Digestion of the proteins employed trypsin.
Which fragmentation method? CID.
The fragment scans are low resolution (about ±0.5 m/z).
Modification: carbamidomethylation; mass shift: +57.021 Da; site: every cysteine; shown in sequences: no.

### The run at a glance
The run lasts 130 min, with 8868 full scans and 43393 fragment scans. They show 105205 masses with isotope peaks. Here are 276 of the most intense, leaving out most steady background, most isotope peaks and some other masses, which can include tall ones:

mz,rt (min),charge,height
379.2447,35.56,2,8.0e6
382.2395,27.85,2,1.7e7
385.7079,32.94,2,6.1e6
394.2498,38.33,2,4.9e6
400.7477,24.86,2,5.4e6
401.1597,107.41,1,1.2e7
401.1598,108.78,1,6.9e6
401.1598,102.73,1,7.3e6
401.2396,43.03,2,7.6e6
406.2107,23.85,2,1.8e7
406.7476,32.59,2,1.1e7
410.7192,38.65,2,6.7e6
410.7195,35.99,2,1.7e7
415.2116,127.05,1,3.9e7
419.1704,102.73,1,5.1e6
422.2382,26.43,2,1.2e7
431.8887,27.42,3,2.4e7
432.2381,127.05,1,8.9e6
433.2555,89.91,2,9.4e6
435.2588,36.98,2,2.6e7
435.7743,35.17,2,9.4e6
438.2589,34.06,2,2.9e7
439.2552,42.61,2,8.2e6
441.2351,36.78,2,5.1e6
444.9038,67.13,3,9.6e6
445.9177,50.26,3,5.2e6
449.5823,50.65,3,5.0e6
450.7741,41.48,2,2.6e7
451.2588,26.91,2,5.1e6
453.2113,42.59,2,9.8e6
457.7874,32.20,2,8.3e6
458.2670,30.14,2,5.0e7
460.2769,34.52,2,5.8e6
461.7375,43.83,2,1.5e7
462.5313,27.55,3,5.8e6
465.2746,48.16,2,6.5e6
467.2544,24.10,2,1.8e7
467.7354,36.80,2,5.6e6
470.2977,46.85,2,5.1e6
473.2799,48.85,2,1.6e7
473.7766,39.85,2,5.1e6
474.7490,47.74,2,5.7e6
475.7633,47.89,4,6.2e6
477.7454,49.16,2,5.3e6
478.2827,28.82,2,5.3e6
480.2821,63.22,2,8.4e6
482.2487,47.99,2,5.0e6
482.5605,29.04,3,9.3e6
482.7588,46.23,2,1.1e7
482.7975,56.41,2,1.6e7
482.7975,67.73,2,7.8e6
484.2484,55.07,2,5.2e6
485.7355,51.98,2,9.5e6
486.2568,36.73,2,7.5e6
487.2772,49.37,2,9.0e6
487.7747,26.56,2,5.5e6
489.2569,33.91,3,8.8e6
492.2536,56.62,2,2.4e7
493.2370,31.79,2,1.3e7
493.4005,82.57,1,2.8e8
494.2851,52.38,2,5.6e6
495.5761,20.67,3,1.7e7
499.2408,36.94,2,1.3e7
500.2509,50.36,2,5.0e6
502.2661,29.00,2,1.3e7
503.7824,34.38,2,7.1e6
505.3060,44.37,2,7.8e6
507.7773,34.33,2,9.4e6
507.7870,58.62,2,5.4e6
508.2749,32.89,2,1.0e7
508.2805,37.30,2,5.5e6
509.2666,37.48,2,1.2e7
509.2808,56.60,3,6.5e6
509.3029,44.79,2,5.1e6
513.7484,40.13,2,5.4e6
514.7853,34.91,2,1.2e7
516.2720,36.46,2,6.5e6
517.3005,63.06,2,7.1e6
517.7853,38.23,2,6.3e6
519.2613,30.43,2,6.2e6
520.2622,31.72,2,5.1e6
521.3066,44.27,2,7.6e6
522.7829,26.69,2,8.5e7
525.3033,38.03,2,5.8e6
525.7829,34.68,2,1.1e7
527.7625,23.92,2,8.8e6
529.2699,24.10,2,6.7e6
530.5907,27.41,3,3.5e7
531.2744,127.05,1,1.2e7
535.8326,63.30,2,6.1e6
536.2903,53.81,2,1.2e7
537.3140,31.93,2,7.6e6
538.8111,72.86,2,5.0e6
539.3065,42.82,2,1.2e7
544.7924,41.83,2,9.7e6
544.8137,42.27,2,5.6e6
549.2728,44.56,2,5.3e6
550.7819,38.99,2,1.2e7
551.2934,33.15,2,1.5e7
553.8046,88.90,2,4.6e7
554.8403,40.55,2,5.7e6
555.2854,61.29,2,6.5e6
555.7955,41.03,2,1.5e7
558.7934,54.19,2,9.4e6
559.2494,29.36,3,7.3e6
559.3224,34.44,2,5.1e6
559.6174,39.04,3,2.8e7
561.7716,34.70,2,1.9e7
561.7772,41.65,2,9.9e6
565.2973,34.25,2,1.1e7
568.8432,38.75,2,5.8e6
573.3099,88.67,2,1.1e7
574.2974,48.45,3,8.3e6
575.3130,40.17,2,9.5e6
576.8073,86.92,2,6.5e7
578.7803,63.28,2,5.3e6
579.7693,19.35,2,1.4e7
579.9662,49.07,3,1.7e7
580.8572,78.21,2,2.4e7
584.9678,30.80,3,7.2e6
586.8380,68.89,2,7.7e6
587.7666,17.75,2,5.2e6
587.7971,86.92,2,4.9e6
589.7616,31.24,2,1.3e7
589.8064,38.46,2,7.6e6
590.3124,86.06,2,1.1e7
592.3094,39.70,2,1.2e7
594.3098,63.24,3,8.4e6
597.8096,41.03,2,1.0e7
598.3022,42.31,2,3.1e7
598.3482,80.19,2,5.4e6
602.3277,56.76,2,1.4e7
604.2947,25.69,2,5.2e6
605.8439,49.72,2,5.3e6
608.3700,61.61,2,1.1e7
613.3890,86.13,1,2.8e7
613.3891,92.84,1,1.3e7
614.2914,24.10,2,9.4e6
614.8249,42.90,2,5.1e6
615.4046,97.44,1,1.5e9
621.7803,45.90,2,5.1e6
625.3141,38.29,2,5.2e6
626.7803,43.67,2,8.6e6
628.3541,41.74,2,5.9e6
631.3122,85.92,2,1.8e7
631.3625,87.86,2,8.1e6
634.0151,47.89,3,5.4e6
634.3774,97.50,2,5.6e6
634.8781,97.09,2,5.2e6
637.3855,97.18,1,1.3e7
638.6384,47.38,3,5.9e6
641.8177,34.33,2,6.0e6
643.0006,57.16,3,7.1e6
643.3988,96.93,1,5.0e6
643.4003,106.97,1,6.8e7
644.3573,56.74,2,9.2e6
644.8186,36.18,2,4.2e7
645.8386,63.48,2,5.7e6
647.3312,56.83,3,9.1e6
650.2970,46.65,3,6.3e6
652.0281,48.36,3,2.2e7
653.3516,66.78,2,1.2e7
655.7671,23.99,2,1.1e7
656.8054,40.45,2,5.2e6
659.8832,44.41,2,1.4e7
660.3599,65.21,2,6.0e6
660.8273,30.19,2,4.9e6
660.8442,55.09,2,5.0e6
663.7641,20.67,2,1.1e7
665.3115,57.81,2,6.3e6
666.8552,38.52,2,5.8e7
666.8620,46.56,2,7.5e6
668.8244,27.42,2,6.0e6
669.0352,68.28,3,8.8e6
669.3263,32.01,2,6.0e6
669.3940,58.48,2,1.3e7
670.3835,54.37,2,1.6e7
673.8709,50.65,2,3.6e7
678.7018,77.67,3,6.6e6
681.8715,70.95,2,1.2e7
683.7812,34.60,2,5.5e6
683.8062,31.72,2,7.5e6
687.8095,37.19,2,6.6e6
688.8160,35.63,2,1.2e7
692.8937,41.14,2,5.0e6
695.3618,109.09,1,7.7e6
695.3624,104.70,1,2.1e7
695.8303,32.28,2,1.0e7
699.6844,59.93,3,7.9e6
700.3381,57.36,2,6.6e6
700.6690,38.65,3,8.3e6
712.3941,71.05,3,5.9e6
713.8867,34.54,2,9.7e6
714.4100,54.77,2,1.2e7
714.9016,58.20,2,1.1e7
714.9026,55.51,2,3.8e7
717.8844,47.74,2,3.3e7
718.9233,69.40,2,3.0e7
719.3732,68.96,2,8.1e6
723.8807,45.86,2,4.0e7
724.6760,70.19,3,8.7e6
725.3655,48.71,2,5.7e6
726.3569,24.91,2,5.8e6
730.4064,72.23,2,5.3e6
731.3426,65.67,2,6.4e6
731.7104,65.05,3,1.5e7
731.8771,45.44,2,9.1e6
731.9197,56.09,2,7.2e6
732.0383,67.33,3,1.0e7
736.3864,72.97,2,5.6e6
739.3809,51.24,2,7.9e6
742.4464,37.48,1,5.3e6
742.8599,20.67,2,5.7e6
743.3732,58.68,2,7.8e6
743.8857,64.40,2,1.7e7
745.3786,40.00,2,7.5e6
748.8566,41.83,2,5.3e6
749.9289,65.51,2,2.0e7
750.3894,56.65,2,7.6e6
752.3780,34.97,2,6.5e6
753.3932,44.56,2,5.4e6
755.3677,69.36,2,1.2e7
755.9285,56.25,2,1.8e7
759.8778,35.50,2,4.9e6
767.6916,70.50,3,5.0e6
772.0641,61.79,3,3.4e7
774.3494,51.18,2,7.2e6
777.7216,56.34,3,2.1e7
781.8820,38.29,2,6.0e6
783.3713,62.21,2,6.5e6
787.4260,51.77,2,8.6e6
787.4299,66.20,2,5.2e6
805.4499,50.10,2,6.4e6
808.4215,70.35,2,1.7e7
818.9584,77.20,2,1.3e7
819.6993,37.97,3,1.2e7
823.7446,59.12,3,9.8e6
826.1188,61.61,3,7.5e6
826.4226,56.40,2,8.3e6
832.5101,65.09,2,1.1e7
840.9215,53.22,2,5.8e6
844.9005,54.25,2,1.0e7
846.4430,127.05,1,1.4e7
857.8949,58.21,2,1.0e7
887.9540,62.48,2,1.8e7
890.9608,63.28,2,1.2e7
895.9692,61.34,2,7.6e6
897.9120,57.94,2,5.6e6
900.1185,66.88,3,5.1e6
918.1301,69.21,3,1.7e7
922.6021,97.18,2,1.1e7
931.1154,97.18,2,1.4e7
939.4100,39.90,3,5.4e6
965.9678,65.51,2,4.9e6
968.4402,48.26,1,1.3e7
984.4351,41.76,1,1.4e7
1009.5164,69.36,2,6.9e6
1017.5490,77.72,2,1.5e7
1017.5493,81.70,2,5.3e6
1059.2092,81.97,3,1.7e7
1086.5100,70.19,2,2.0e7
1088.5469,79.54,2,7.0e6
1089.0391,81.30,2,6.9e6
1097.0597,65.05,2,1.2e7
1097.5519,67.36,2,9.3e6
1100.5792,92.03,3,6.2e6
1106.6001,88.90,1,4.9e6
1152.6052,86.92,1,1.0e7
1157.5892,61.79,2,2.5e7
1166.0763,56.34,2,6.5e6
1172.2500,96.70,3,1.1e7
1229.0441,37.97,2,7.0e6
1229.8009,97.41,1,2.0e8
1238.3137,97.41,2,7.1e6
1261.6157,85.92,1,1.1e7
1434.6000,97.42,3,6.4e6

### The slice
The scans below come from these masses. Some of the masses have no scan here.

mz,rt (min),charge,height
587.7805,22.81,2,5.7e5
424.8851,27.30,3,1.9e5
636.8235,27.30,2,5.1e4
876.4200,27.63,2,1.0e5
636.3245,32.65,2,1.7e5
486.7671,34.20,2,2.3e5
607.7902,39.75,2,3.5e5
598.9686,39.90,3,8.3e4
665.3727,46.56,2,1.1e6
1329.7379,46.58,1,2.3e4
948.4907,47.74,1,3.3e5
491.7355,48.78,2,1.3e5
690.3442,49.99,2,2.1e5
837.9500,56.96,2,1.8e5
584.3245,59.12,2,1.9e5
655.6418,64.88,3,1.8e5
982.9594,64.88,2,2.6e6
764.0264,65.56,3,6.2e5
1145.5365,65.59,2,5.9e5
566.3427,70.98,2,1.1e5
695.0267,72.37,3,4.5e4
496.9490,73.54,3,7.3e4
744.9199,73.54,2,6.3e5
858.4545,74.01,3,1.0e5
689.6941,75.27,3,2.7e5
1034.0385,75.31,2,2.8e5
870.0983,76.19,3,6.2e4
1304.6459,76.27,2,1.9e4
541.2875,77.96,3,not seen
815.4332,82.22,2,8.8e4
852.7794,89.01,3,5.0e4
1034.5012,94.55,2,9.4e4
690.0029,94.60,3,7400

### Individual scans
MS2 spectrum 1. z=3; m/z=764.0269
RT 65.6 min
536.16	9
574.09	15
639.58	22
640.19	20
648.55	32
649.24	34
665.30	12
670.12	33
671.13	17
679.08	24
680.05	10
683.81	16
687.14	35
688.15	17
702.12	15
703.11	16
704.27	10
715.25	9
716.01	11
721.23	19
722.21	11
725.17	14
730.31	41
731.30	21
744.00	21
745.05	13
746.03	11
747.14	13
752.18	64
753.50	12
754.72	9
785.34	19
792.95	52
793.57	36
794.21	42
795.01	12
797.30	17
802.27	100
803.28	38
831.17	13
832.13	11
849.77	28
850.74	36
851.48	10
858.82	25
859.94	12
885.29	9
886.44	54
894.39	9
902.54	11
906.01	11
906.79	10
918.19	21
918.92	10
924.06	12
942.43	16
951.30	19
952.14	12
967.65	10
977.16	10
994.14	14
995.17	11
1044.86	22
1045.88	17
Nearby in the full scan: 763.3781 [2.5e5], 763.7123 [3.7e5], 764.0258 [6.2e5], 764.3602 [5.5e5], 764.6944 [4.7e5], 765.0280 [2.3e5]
Peptide call: GAFINALGSYPQFGTSGSSDDAK
Match confidence: 0.90
Peaks accounted for: y11++ (536.16), b6 (574.09), y13++ (649.24), y7 (679.08), y7 isotope (680.05), b13++ (683.81), b7 (687.14), b7 isotope (688.15), y14++ (730.31), y16++ (802.27), b9 (831.17), y17++ (858.82), y18++ (894.39), y10 (924.06), y19++ (951.30)

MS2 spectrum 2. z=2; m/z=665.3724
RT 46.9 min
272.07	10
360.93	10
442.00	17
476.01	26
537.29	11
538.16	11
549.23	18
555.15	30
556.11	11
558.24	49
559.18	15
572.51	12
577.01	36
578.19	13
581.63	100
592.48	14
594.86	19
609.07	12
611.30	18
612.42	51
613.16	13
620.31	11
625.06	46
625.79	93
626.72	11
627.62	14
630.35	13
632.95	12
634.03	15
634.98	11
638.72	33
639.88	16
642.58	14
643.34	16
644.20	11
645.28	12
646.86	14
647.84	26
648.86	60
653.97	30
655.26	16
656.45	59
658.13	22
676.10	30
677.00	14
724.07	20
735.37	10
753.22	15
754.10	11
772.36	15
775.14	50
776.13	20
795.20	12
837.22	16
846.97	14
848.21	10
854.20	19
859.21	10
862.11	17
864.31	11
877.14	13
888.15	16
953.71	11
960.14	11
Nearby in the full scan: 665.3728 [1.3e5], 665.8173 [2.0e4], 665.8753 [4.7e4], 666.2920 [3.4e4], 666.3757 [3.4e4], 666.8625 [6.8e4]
Peptide call: TIQVIVVTDGER
Match confidence: 0.99
Peaks accounted for: y3 (360.93), b4 (442.00), y4 (476.01), b5 (555.15), b5 isotope (556.11), y10++ (558.24), y5 (577.01), y5 isotope (578.19), parent-H2O++ (656.45), y6-H2O (658.13), y6 (676.10), y6 isotope (677.00), b7 (753.22), y7 (775.14), y7 isotope (776.13), y8 (888.15)

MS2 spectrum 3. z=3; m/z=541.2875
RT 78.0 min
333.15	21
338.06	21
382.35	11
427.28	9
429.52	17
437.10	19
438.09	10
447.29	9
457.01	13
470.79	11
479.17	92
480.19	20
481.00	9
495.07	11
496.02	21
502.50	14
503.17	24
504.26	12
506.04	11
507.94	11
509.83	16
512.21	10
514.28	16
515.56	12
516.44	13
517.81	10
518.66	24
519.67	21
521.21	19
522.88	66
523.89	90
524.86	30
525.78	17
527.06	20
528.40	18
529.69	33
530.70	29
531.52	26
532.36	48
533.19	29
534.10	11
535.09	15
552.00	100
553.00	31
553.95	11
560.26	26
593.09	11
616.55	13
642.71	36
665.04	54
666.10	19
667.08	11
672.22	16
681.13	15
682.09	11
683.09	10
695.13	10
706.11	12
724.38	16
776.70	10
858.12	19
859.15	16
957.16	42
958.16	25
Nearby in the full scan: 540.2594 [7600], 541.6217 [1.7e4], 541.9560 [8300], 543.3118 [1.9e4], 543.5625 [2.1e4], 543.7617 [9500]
Peptide call: FIEIPEEVLDVYR
Match confidence: 0.99
Peaks accounted for: y2 (338.06), b7++ (429.52), y3 (437.10), y7++ (447.29), b8++ (479.17), y4 (552.00), y4 isotope (553.00), y9++ (560.26), b10++ (593.09), y10++ (616.55), b11++ (642.71), y5 (665.04), y5 isotope (666.10), y11++ (681.13), b12++ (724.38), b7 (858.12), b8 (957.16), b8 isotope (958.16)

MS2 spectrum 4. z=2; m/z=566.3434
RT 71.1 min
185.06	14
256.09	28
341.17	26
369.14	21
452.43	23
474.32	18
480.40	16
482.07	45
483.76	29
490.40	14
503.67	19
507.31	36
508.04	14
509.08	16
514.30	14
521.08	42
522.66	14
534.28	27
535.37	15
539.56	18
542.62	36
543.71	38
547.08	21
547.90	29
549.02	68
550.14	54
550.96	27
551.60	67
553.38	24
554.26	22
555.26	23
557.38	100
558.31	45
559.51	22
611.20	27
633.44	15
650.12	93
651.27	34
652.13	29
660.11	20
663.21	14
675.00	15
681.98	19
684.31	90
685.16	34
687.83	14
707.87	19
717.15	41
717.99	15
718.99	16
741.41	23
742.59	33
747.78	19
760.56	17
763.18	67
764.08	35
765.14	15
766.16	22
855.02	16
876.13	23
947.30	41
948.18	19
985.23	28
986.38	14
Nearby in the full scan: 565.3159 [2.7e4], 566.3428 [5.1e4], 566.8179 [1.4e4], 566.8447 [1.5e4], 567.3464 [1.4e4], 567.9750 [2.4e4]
Peptide call: LAALLENFIK
Match confidence: 0.99
Peaks accounted for: b4 (369.14), b5 (482.07), y4 (521.08), parent-H2O++ (557.38), b6 (611.20), y5 (650.12), y5 isotope (651.27), y6 (763.18), y6 isotope (764.08), y8 (947.30), y8 isotope (948.18), b9 (985.23), b9 isotope (986.38)

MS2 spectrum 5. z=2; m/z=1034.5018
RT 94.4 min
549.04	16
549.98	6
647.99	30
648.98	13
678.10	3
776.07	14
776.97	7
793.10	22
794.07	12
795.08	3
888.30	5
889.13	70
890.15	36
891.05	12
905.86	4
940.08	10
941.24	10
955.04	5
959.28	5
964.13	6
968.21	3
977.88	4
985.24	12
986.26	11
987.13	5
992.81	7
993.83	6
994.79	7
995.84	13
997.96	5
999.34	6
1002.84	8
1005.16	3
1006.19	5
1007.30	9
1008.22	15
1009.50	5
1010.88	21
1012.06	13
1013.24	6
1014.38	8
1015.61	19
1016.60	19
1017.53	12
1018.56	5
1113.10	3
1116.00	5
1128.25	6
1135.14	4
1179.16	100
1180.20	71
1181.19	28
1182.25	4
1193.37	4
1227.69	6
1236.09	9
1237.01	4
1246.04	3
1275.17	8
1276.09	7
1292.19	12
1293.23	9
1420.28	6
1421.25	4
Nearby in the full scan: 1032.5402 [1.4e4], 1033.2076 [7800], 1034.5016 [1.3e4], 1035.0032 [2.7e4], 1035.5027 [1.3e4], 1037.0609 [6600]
Peptide call: (ac)-VDYEVQIPAAFDPFSEAK
Match confidence: 0.99
Peaks accounted for: b4 (549.04), b4 isotope (549.98), b5 (647.99), b5 isotope (648.98), y6 (678.10), b6 (776.07), b6 isotope (776.97), y7 (793.10), y7 isotope (794.07), b7 (889.13), b7 isotope (890.15), y8 (940.08), b8-H2O (968.21), b8 (986.26), b8 isotope (987.13), b10 (1128.25), y11 (1179.16), y11 isotope (1180.20)

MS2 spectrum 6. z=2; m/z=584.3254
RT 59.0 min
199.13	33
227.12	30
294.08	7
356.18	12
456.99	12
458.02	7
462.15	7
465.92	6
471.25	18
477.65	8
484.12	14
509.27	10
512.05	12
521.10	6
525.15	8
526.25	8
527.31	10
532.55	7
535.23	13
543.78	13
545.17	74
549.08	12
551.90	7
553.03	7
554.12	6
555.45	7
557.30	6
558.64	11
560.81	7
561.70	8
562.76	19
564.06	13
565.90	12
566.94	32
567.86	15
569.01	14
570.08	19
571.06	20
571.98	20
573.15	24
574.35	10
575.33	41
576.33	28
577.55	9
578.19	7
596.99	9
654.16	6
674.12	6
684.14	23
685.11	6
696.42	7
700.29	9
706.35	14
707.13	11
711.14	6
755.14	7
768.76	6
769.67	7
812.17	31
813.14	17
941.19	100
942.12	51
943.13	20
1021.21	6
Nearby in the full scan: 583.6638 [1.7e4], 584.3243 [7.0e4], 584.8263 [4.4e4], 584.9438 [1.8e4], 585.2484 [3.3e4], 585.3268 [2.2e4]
Peptide call: LIEGALNYFK
Match confidence: 0.99
Peaks accounted for: a2 (199.13), b2 (227.12), y2 (294.08), b3 (356.18), y3 (456.99), b5-H2O (465.92), y8++ (471.25), b5 (484.12), y4-H2O (553.03), y4 (571.06), parent-H2O++ (575.33), b6 (596.99), y5 (684.14), y5 isotope (685.11), b7 (711.14), y6 (755.14), y7 (812.17), y7 isotope (813.14), y8 (941.19), y8 isotope (942.12), b9 (1021.21)

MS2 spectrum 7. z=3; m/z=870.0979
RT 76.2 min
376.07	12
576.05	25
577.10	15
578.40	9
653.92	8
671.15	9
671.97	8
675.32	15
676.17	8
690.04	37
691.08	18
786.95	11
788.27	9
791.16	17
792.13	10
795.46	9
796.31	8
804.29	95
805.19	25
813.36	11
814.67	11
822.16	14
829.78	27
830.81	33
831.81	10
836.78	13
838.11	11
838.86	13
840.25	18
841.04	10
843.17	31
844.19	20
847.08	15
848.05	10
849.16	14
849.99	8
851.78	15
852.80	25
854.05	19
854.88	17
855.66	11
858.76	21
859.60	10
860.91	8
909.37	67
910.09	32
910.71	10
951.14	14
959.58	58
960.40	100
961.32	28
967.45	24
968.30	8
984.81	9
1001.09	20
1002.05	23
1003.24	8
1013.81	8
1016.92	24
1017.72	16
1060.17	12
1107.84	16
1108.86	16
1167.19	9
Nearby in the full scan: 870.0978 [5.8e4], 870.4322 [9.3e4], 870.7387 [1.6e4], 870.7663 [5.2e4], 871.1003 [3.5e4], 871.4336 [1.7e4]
Peptide call: STSDWITPIPDDYNSQLVSLTQK
Match confidence: 0.99
Peaks accounted for: y3 (376.07), y5 (576.05), y6 (675.32), y6 isotope (676.17), b6 (690.04), b6 isotope (691.08), y7 (788.27), b7 (791.16), b7 isotope (792.13), y14++ (804.29), y15++ (860.91), y16++ (909.37), b16++ (910.71), y17++ (960.40), b17++ (967.45), b18++ or y18++ (1016.92), y20++ or b21++ (1167.19)

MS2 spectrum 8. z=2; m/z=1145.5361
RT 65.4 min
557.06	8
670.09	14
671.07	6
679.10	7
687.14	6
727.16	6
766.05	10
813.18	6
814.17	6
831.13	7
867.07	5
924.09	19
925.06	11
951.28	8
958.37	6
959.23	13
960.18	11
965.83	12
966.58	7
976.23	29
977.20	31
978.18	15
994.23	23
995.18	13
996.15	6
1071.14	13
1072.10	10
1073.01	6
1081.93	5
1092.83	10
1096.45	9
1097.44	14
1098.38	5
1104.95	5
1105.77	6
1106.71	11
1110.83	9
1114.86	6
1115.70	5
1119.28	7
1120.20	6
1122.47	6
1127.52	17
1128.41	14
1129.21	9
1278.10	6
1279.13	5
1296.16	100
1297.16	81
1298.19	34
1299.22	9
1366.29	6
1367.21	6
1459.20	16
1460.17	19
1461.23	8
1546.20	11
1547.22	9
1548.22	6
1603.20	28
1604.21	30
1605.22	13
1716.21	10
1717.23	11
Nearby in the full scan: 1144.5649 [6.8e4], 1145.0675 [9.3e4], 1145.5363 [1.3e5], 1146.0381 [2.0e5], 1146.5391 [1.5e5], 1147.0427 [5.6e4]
The same neutral mass as scan 1, at another charge and at about the same time. The peaks in common include that scan's b7, b9, y7, y10 and y19++.
Peptide call: GAFINALGSYPQFGTSGSSDDAK
Match confidence: 0.99
Peaks accounted for: b6-NH3 (557.06), b7-NH3 (670.09), b7-NH3 isotope (671.07), y7 (679.10), b7 (687.14), b8-NH3 (727.16), y8 (766.05), b9-H2O (813.18), b9-NH3 (814.17), b9 (831.13), y9 (867.07), y10 (924.09), y10 isotope (925.06), y19++ (951.28), b10-H2O (976.23), b10-NH3 (977.20), b10-NH3 isotope (978.18), b10 (994.23), b10 isotope (995.18), y11 (1071.14), y11 isotope (1072.10), y13-H2O (1278.10), y13 (1296.16), y13 isotope (1297.16), b13 (1366.29), b13 isotope (1367.21), y14 (1459.20), y15 (1546.20), y15 isotope (1547.22), y16 (1603.20), y16 isotope (1604.21)

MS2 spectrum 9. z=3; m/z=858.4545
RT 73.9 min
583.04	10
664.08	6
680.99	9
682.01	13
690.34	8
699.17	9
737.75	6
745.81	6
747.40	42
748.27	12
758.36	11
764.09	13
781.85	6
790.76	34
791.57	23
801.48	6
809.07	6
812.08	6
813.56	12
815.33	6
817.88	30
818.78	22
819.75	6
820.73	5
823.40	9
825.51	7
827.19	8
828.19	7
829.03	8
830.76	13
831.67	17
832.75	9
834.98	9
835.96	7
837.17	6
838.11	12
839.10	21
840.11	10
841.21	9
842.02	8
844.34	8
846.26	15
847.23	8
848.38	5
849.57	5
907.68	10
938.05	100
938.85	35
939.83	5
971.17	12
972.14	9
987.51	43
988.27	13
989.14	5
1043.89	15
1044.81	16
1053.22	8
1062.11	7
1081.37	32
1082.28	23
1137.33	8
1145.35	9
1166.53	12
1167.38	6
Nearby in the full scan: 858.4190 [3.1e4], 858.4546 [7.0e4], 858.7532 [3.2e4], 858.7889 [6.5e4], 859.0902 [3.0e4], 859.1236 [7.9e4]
Peptide call: QLSSALVFFSNPVTAASAAQSLHAR
Match confidence: 0.90
Peaks accounted for: y15++ (747.40), y16++ (790.76), y18++ (938.05), y19++ (987.51)

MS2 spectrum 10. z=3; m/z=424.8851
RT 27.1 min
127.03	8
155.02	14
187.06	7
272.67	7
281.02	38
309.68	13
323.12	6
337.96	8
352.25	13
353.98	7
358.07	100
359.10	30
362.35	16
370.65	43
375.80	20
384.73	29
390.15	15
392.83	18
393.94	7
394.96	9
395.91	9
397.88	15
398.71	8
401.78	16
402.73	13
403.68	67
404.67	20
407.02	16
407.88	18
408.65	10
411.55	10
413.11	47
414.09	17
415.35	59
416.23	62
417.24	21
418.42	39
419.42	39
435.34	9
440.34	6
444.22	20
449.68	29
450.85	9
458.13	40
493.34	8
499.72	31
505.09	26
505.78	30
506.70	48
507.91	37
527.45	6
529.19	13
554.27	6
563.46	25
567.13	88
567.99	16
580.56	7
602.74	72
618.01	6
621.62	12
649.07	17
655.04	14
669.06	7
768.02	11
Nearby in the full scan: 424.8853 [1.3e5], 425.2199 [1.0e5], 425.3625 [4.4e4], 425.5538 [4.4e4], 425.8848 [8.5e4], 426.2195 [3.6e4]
Peptide call: FLHEQLM(ox)PNK
Match confidence: 0.99
Peaks accounted for: y5++ (309.68), y3 (358.07), y3 isotope (359.10), b6++ (384.73), b7++ (458.13), y4 (505.09), y8++ or b8++ (506.70), b4 (527.45), y9-H2O++ (554.27), y9++ (563.46)

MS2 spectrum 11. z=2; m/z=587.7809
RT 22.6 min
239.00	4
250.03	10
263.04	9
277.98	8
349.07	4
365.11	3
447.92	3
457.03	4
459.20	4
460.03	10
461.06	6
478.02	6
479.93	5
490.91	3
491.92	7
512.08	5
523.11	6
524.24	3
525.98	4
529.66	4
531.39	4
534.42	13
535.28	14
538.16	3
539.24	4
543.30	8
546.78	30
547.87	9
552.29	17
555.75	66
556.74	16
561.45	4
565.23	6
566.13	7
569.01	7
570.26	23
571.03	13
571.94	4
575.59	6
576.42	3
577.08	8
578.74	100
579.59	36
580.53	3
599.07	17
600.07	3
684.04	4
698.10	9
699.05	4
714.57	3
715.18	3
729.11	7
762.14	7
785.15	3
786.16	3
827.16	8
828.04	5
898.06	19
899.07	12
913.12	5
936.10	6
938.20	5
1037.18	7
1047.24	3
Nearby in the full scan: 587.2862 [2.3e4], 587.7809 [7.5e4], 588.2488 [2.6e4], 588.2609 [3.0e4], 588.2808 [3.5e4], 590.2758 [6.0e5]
Peptide call: HTDVM(ox)DAITR
Match confidence: 0.95
Peaks accounted for: b2 (239.00), y4 or y8-H2O++ (460.03), parent-H2O++ (578.74), b6 (715.18)

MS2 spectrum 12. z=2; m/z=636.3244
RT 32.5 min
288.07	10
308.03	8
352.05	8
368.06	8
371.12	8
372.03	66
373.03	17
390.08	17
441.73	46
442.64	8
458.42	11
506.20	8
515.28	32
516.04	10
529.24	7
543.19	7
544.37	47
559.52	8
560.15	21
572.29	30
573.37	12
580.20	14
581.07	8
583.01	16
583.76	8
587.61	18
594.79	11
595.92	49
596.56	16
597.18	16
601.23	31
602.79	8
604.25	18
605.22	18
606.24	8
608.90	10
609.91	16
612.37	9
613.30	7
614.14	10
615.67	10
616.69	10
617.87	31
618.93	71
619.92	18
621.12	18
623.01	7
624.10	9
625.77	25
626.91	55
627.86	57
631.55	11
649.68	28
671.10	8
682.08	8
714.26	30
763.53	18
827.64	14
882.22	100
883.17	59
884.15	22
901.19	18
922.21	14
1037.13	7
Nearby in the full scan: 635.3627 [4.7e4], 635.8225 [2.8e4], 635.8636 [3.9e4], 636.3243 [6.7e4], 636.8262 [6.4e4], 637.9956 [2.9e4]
Peptide call: ELM(ox)PGGVNSPVR
Match confidence: 0.80
Peaks accounted for: y3 (371.12), b3-H2O (372.03), b3-H2O isotope (373.03), b3 (390.08), y9++ (441.73), y4 (458.42), y10-H2O++ (506.20), y10++ (515.28), b5 (544.37), y5 (572.29), y5 isotope (573.37), b6 (601.23), parent-H2O++ (626.91), y9 (882.22), y9 isotope (883.17), b9 (901.19)

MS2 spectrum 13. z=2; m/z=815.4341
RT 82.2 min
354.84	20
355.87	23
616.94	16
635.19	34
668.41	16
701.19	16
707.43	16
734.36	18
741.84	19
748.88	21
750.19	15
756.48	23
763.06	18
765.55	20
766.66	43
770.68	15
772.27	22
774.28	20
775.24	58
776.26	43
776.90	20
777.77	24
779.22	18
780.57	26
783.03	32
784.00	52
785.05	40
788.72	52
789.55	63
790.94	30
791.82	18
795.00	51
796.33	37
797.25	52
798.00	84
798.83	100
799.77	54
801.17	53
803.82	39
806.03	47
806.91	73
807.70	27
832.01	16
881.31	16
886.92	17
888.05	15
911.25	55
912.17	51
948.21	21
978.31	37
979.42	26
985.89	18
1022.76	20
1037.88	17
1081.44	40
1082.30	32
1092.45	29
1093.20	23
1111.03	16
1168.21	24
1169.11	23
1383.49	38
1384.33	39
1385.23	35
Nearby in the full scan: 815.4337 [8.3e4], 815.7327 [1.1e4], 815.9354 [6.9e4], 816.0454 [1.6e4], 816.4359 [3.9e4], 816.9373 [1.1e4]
Peptide call: VM(ox)GGTSGIIYDILFK
Match confidence: 0.99
Peaks accounted for: y5 (635.19), b8-H2O (701.19), y6 (798.00), parent-H2O++ (806.03), y7 (911.25), y9 (1081.44), y9 isotope (1082.30), b11-H2O (1092.45), y13 (1383.49), y13 isotope (1384.33)

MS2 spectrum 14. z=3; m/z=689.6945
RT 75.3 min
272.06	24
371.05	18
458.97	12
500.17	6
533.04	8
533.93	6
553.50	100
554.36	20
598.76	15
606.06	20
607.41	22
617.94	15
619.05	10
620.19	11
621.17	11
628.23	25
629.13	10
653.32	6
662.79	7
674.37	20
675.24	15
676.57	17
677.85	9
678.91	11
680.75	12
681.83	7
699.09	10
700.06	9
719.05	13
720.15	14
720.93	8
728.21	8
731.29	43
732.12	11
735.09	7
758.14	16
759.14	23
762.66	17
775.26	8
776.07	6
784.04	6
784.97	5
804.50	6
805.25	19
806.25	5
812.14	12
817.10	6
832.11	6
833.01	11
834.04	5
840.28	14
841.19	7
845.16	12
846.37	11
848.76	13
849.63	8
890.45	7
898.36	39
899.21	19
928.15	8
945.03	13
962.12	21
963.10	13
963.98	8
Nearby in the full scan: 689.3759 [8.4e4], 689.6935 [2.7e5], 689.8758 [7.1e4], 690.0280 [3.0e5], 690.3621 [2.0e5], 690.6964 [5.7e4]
Peptide call: SNWAFLNEPPVIAQEVPR
Match confidence: 0.99
Peaks accounted for: y2 (272.06), y3 (371.05), b4 (458.97), y4 (500.17), y10++ (553.50), b5 (606.06), y11++ (617.94), y5 or b11++ (628.23), y6 (699.09), b6 (719.05), b13++ (720.15), y13++ (731.29), b14-H2O++ (775.26), y14++ or a7 (805.25), y7 (812.14), b15++ (848.76), b16++ (898.36), b8 (962.12), b8 isotope (963.10)

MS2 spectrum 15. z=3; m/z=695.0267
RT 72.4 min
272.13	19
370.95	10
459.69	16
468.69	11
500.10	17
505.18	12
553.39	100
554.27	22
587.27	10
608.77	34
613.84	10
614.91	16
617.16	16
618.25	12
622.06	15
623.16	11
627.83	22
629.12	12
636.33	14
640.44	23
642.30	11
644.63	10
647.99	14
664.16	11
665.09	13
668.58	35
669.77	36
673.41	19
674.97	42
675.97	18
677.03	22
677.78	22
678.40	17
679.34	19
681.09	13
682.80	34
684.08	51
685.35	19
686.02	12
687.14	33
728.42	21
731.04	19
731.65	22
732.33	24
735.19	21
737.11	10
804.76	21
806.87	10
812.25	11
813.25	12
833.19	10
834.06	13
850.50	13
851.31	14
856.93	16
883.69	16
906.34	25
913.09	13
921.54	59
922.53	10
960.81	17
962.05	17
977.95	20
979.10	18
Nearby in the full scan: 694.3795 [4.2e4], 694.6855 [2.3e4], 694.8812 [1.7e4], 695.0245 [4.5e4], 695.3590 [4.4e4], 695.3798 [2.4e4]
Peptide call: no peptide assigned

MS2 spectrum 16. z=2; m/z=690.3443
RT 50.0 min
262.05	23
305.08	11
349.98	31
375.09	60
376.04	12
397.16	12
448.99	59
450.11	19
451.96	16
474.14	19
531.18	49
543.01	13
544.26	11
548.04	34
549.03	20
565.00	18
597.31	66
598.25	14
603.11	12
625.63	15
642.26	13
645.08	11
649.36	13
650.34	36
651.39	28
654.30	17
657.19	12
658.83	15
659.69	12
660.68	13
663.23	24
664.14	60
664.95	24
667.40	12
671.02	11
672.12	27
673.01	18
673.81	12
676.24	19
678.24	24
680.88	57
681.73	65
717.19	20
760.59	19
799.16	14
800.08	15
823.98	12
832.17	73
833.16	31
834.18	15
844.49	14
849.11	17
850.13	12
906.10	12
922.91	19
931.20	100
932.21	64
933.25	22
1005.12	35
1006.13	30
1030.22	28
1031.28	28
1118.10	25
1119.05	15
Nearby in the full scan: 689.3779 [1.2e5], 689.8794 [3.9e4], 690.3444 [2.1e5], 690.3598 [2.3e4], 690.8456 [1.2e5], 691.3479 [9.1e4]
Peptide call: DAYVVDDAGVLSR
Match confidence: 0.99
Peaks accounted for: y2 (262.05), b3 (349.98), y3 (375.09), y3 isotope (376.04), b4 (448.99), b4 isotope (450.11), y4 (474.14), y5 (531.18), b5 (548.04), y11++ (597.31), b6-H2O (645.08), b6 (663.23), parent-H2O++ (680.88), y7 (717.19), y8 (832.17), y8 isotope (833.16), b8 (849.11), b9 (906.10), y9 (931.20), y9 isotope (932.21), b10 (1005.12), y10 (1030.22)

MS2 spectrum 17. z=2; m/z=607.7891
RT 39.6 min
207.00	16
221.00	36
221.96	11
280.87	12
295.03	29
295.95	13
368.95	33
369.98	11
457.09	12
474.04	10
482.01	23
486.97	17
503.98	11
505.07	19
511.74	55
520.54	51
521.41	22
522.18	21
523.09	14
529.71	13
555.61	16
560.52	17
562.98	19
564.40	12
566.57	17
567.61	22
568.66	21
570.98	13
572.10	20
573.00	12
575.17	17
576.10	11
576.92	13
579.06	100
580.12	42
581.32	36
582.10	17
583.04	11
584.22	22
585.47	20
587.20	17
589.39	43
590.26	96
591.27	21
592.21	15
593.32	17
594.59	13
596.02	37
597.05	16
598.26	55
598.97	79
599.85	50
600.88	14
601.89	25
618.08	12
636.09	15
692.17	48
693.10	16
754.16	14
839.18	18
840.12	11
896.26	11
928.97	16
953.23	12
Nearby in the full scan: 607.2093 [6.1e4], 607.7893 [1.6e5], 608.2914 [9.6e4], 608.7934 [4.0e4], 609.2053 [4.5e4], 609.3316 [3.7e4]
Peptide call: SSSGGFLGDM(ox)IK
Match confidence: 0.99
Peaks accounted for: b6-H2O or y4-NH3 (505.07), y10++ (520.54), y11++ (564.40), y5 (579.06), y5 isotope (580.12), parent-H2O++ (598.97), b7-H2O (618.08), b7 (636.09), y6 (692.17), y7 (839.18), y7 isotope (840.12), y8 (896.26), y9 (953.23)

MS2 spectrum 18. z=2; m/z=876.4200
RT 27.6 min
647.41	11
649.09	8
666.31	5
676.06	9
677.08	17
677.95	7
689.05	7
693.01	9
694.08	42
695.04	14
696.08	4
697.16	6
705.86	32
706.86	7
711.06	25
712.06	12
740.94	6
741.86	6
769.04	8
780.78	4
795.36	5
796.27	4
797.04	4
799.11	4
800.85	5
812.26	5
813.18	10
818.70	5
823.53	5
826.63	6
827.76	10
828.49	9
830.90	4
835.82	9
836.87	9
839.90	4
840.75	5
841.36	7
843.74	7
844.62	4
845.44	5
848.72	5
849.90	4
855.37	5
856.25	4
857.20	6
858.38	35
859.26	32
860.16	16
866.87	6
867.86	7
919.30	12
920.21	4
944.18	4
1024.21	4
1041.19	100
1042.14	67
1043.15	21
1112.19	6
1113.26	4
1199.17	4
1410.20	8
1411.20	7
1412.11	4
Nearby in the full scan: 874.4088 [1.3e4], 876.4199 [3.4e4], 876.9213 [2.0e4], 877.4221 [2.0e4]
Peptide call: VGNAPNSAPPSAGEVGGDR
Match confidence: 0.90
Peaks accounted for: y7 (689.05), b8-H2O (693.01), b8-NH3 (694.08), b8-NH3 isotope (695.04), y15++ (705.86), b8 (711.06), b8 isotope (712.06), y10 (944.18), y11-NH3 (1024.21), y11 (1041.19), y11 isotope (1042.14), y12 (1112.19), y12 isotope (1113.26), y15 (1410.20), y15 isotope (1411.20)

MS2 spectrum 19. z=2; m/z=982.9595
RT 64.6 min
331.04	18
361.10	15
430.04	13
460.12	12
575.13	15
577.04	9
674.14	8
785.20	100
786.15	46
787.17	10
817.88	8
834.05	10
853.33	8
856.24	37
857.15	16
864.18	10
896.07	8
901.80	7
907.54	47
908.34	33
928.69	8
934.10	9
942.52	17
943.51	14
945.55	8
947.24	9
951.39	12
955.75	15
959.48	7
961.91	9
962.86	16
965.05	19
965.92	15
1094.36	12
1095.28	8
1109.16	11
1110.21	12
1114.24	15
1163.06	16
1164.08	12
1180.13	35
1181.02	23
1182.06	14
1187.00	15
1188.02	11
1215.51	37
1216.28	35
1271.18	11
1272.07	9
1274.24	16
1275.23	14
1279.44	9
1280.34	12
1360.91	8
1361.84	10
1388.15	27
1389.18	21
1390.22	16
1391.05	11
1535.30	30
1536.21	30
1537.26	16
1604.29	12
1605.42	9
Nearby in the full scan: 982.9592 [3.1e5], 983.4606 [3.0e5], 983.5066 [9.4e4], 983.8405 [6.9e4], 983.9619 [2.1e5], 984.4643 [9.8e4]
Peptide call: CGLVFNCEEAPLDVDVK
Match confidence: 0.99
Peaks accounted for: b3 (331.04), y3 (361.10), b4 (430.04), y4 (460.12), y5 (575.13), b5 (577.04), b6-NH3 (674.14), y7 (785.20), y7 isotope (786.15), y14++ (817.88), b7-NH3 (834.05), y8 (856.24), y8 isotope (857.15), b9 (1109.16), y10 (1114.24), b10-NH3 (1163.06), b10-NH3 isotope (1164.08), b10 (1180.13), b10 isotope (1181.02), y11 (1274.24), y11 isotope (1275.23), y12 (1388.15), y12 isotope (1389.18), y13 (1535.30), y13 isotope (1536.21), b14 (1604.29), b14 isotope (1605.42)

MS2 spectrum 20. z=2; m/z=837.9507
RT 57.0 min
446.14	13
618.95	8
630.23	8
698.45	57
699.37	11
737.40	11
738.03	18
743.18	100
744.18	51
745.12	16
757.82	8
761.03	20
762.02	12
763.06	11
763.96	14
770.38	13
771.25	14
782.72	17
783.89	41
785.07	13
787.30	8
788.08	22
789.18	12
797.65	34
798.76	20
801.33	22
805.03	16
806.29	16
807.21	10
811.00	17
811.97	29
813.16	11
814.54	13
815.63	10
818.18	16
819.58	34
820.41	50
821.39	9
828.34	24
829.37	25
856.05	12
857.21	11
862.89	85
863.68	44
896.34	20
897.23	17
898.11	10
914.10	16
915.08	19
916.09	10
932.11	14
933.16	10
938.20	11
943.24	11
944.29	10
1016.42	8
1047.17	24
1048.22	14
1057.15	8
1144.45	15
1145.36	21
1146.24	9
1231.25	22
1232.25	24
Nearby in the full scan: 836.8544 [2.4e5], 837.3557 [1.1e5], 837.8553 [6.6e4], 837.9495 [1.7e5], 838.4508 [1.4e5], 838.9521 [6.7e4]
Peptide call: GTGEVSSNSLPSLSLVK
Match confidence: 0.90
Peaks accounted for: y4 (446.14), y7 (743.18), y7 isotope (744.18), b10 (932.11), b10 isotope (933.16), y9 (943.24), y11 (1144.45)

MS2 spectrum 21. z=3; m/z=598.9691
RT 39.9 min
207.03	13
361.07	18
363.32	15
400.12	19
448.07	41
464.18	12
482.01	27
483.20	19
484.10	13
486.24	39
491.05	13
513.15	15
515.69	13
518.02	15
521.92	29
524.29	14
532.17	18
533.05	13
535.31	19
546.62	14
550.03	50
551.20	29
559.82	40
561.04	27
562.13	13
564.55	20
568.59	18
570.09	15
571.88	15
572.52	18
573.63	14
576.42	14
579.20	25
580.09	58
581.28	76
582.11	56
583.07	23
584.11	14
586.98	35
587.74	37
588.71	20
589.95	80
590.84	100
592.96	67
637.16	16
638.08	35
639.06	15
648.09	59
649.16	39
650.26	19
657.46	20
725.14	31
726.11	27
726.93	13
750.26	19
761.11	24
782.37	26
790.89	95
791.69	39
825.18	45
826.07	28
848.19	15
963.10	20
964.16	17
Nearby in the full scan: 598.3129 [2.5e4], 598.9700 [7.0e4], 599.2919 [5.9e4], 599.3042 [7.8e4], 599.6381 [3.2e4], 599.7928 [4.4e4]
Peptide call: ITPHLYTDESGVATYK
Match confidence: 0.99
Peaks accounted for: y4 (482.01), b10-H2O++ (570.09), b10++ (579.20), y5 (581.28), parent-H2O+++ (592.96), y6 (638.08), y6 isotope (639.06), b12-H2O++ (648.09), y7 or b6 (725.14), y14++ (790.89), b15++ (825.18)

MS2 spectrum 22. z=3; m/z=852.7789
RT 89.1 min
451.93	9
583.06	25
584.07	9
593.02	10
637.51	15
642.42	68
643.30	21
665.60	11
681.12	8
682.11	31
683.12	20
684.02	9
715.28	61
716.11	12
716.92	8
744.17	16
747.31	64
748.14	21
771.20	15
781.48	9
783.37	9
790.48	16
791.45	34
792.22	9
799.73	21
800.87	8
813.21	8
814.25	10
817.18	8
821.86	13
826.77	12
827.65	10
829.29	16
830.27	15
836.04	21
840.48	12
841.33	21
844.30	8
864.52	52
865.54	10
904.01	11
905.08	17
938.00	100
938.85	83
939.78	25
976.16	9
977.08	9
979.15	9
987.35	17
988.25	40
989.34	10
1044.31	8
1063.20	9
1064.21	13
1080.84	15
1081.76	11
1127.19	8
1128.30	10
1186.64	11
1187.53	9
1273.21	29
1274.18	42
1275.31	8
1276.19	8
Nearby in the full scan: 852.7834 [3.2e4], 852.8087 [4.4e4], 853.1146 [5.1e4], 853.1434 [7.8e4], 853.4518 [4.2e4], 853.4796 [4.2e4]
Peptide call: (pyro)-QLSSALVFFSNPVTAASAAQSLHAR
Match confidence: 0.90
Peaks accounted for: y5 or b6 (583.06), b12++ (637.51), b7 (682.11), y15++ (747.31), b16-H2O++ (799.73), b8 (829.29), y17++ (864.52), y18++ (938.00), y19++ or b20++ (987.35), y20++ (1044.31)

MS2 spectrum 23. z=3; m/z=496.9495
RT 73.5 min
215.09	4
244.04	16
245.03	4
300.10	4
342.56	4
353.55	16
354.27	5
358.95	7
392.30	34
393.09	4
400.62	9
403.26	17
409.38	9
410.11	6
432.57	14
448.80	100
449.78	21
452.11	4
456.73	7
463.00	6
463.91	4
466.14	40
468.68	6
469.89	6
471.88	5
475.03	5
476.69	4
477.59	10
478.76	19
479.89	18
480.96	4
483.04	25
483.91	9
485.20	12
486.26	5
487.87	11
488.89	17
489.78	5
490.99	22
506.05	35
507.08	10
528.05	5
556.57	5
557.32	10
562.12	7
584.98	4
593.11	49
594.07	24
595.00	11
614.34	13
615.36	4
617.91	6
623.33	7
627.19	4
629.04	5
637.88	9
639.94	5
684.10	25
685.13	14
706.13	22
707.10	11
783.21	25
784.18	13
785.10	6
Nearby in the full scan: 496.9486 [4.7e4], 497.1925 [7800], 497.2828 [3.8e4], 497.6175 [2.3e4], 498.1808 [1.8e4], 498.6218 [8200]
Peptide call: ITEIAGVVLSFDPK
Match confidence: 0.99
Peaks accounted for: b2 (215.09), y2 (244.04), y6++ (353.55), y3 (358.95), b8++ (392.30), y7++ (403.26), b9++ (448.80), parent-H2O+++ (490.99), y4 (506.05), y4 isotope (507.08), b5 (528.05), b6 (584.98), y5 (593.11), y5 isotope (594.07), b12-H2O++ (614.34), y12++ (637.88), b7 (684.10), b7 isotope (685.13), y6 (706.13), y6 isotope (707.10), b8 (783.21), b8 isotope (784.18)

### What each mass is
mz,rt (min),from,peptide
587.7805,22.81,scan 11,HTDVM(ox)DAITR
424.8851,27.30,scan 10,FLHEQLM(ox)PNK
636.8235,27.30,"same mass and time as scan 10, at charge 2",FLHEQLM(ox)PNK
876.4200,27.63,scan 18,VGNAPNSAPPSAGEVGGDR
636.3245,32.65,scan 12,ELM(ox)PGGVNSPVR (uncertain)
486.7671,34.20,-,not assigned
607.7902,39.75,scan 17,SSSGGFLGDM(ox)IK
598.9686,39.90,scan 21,ITPHLYTDESGVATYK
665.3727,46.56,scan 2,TIQVIVVTDGER
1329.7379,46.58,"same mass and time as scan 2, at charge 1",TIQVIVVTDGER
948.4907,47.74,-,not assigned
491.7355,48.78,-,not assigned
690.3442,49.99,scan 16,DAYVVDDAGVLSR
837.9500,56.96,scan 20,GTGEVSSNSLPSLSLVK
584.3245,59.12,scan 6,LIEGALNYFK
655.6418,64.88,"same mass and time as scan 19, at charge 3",CGLVFNCEEAPLDVDVK
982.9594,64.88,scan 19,CGLVFNCEEAPLDVDVK
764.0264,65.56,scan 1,GAFINALGSYPQFGTSGSSDDAK
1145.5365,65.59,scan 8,GAFINALGSYPQFGTSGSSDDAK
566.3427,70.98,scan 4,LAALLENFIK
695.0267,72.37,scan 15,not assigned
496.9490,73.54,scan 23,ITEIAGVVLSFDPK
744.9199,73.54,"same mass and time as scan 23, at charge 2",ITEIAGVVLSFDPK
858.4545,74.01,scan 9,QLSSALVFFSNPVTAASAAQSLHAR
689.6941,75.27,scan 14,SNWAFLNEPPVIAQEVPR
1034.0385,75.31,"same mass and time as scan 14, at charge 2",SNWAFLNEPPVIAQEVPR
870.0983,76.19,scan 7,STSDWITPIPDDYNSQLVSLTQK
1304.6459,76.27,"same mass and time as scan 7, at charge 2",STSDWITPIPDDYNSQLVSLTQK
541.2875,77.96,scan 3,FIEIPEEVLDVYR
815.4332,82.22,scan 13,VM(ox)GGTSGIIYDILFK
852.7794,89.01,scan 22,(pyro)-QLSSALVFFSNPVTAASAAQSLHAR
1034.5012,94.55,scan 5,(ac)-VDYEVQIPAAFDPFSEAK
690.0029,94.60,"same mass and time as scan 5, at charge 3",(ac)-VDYEVQIPAAFDPFSEAK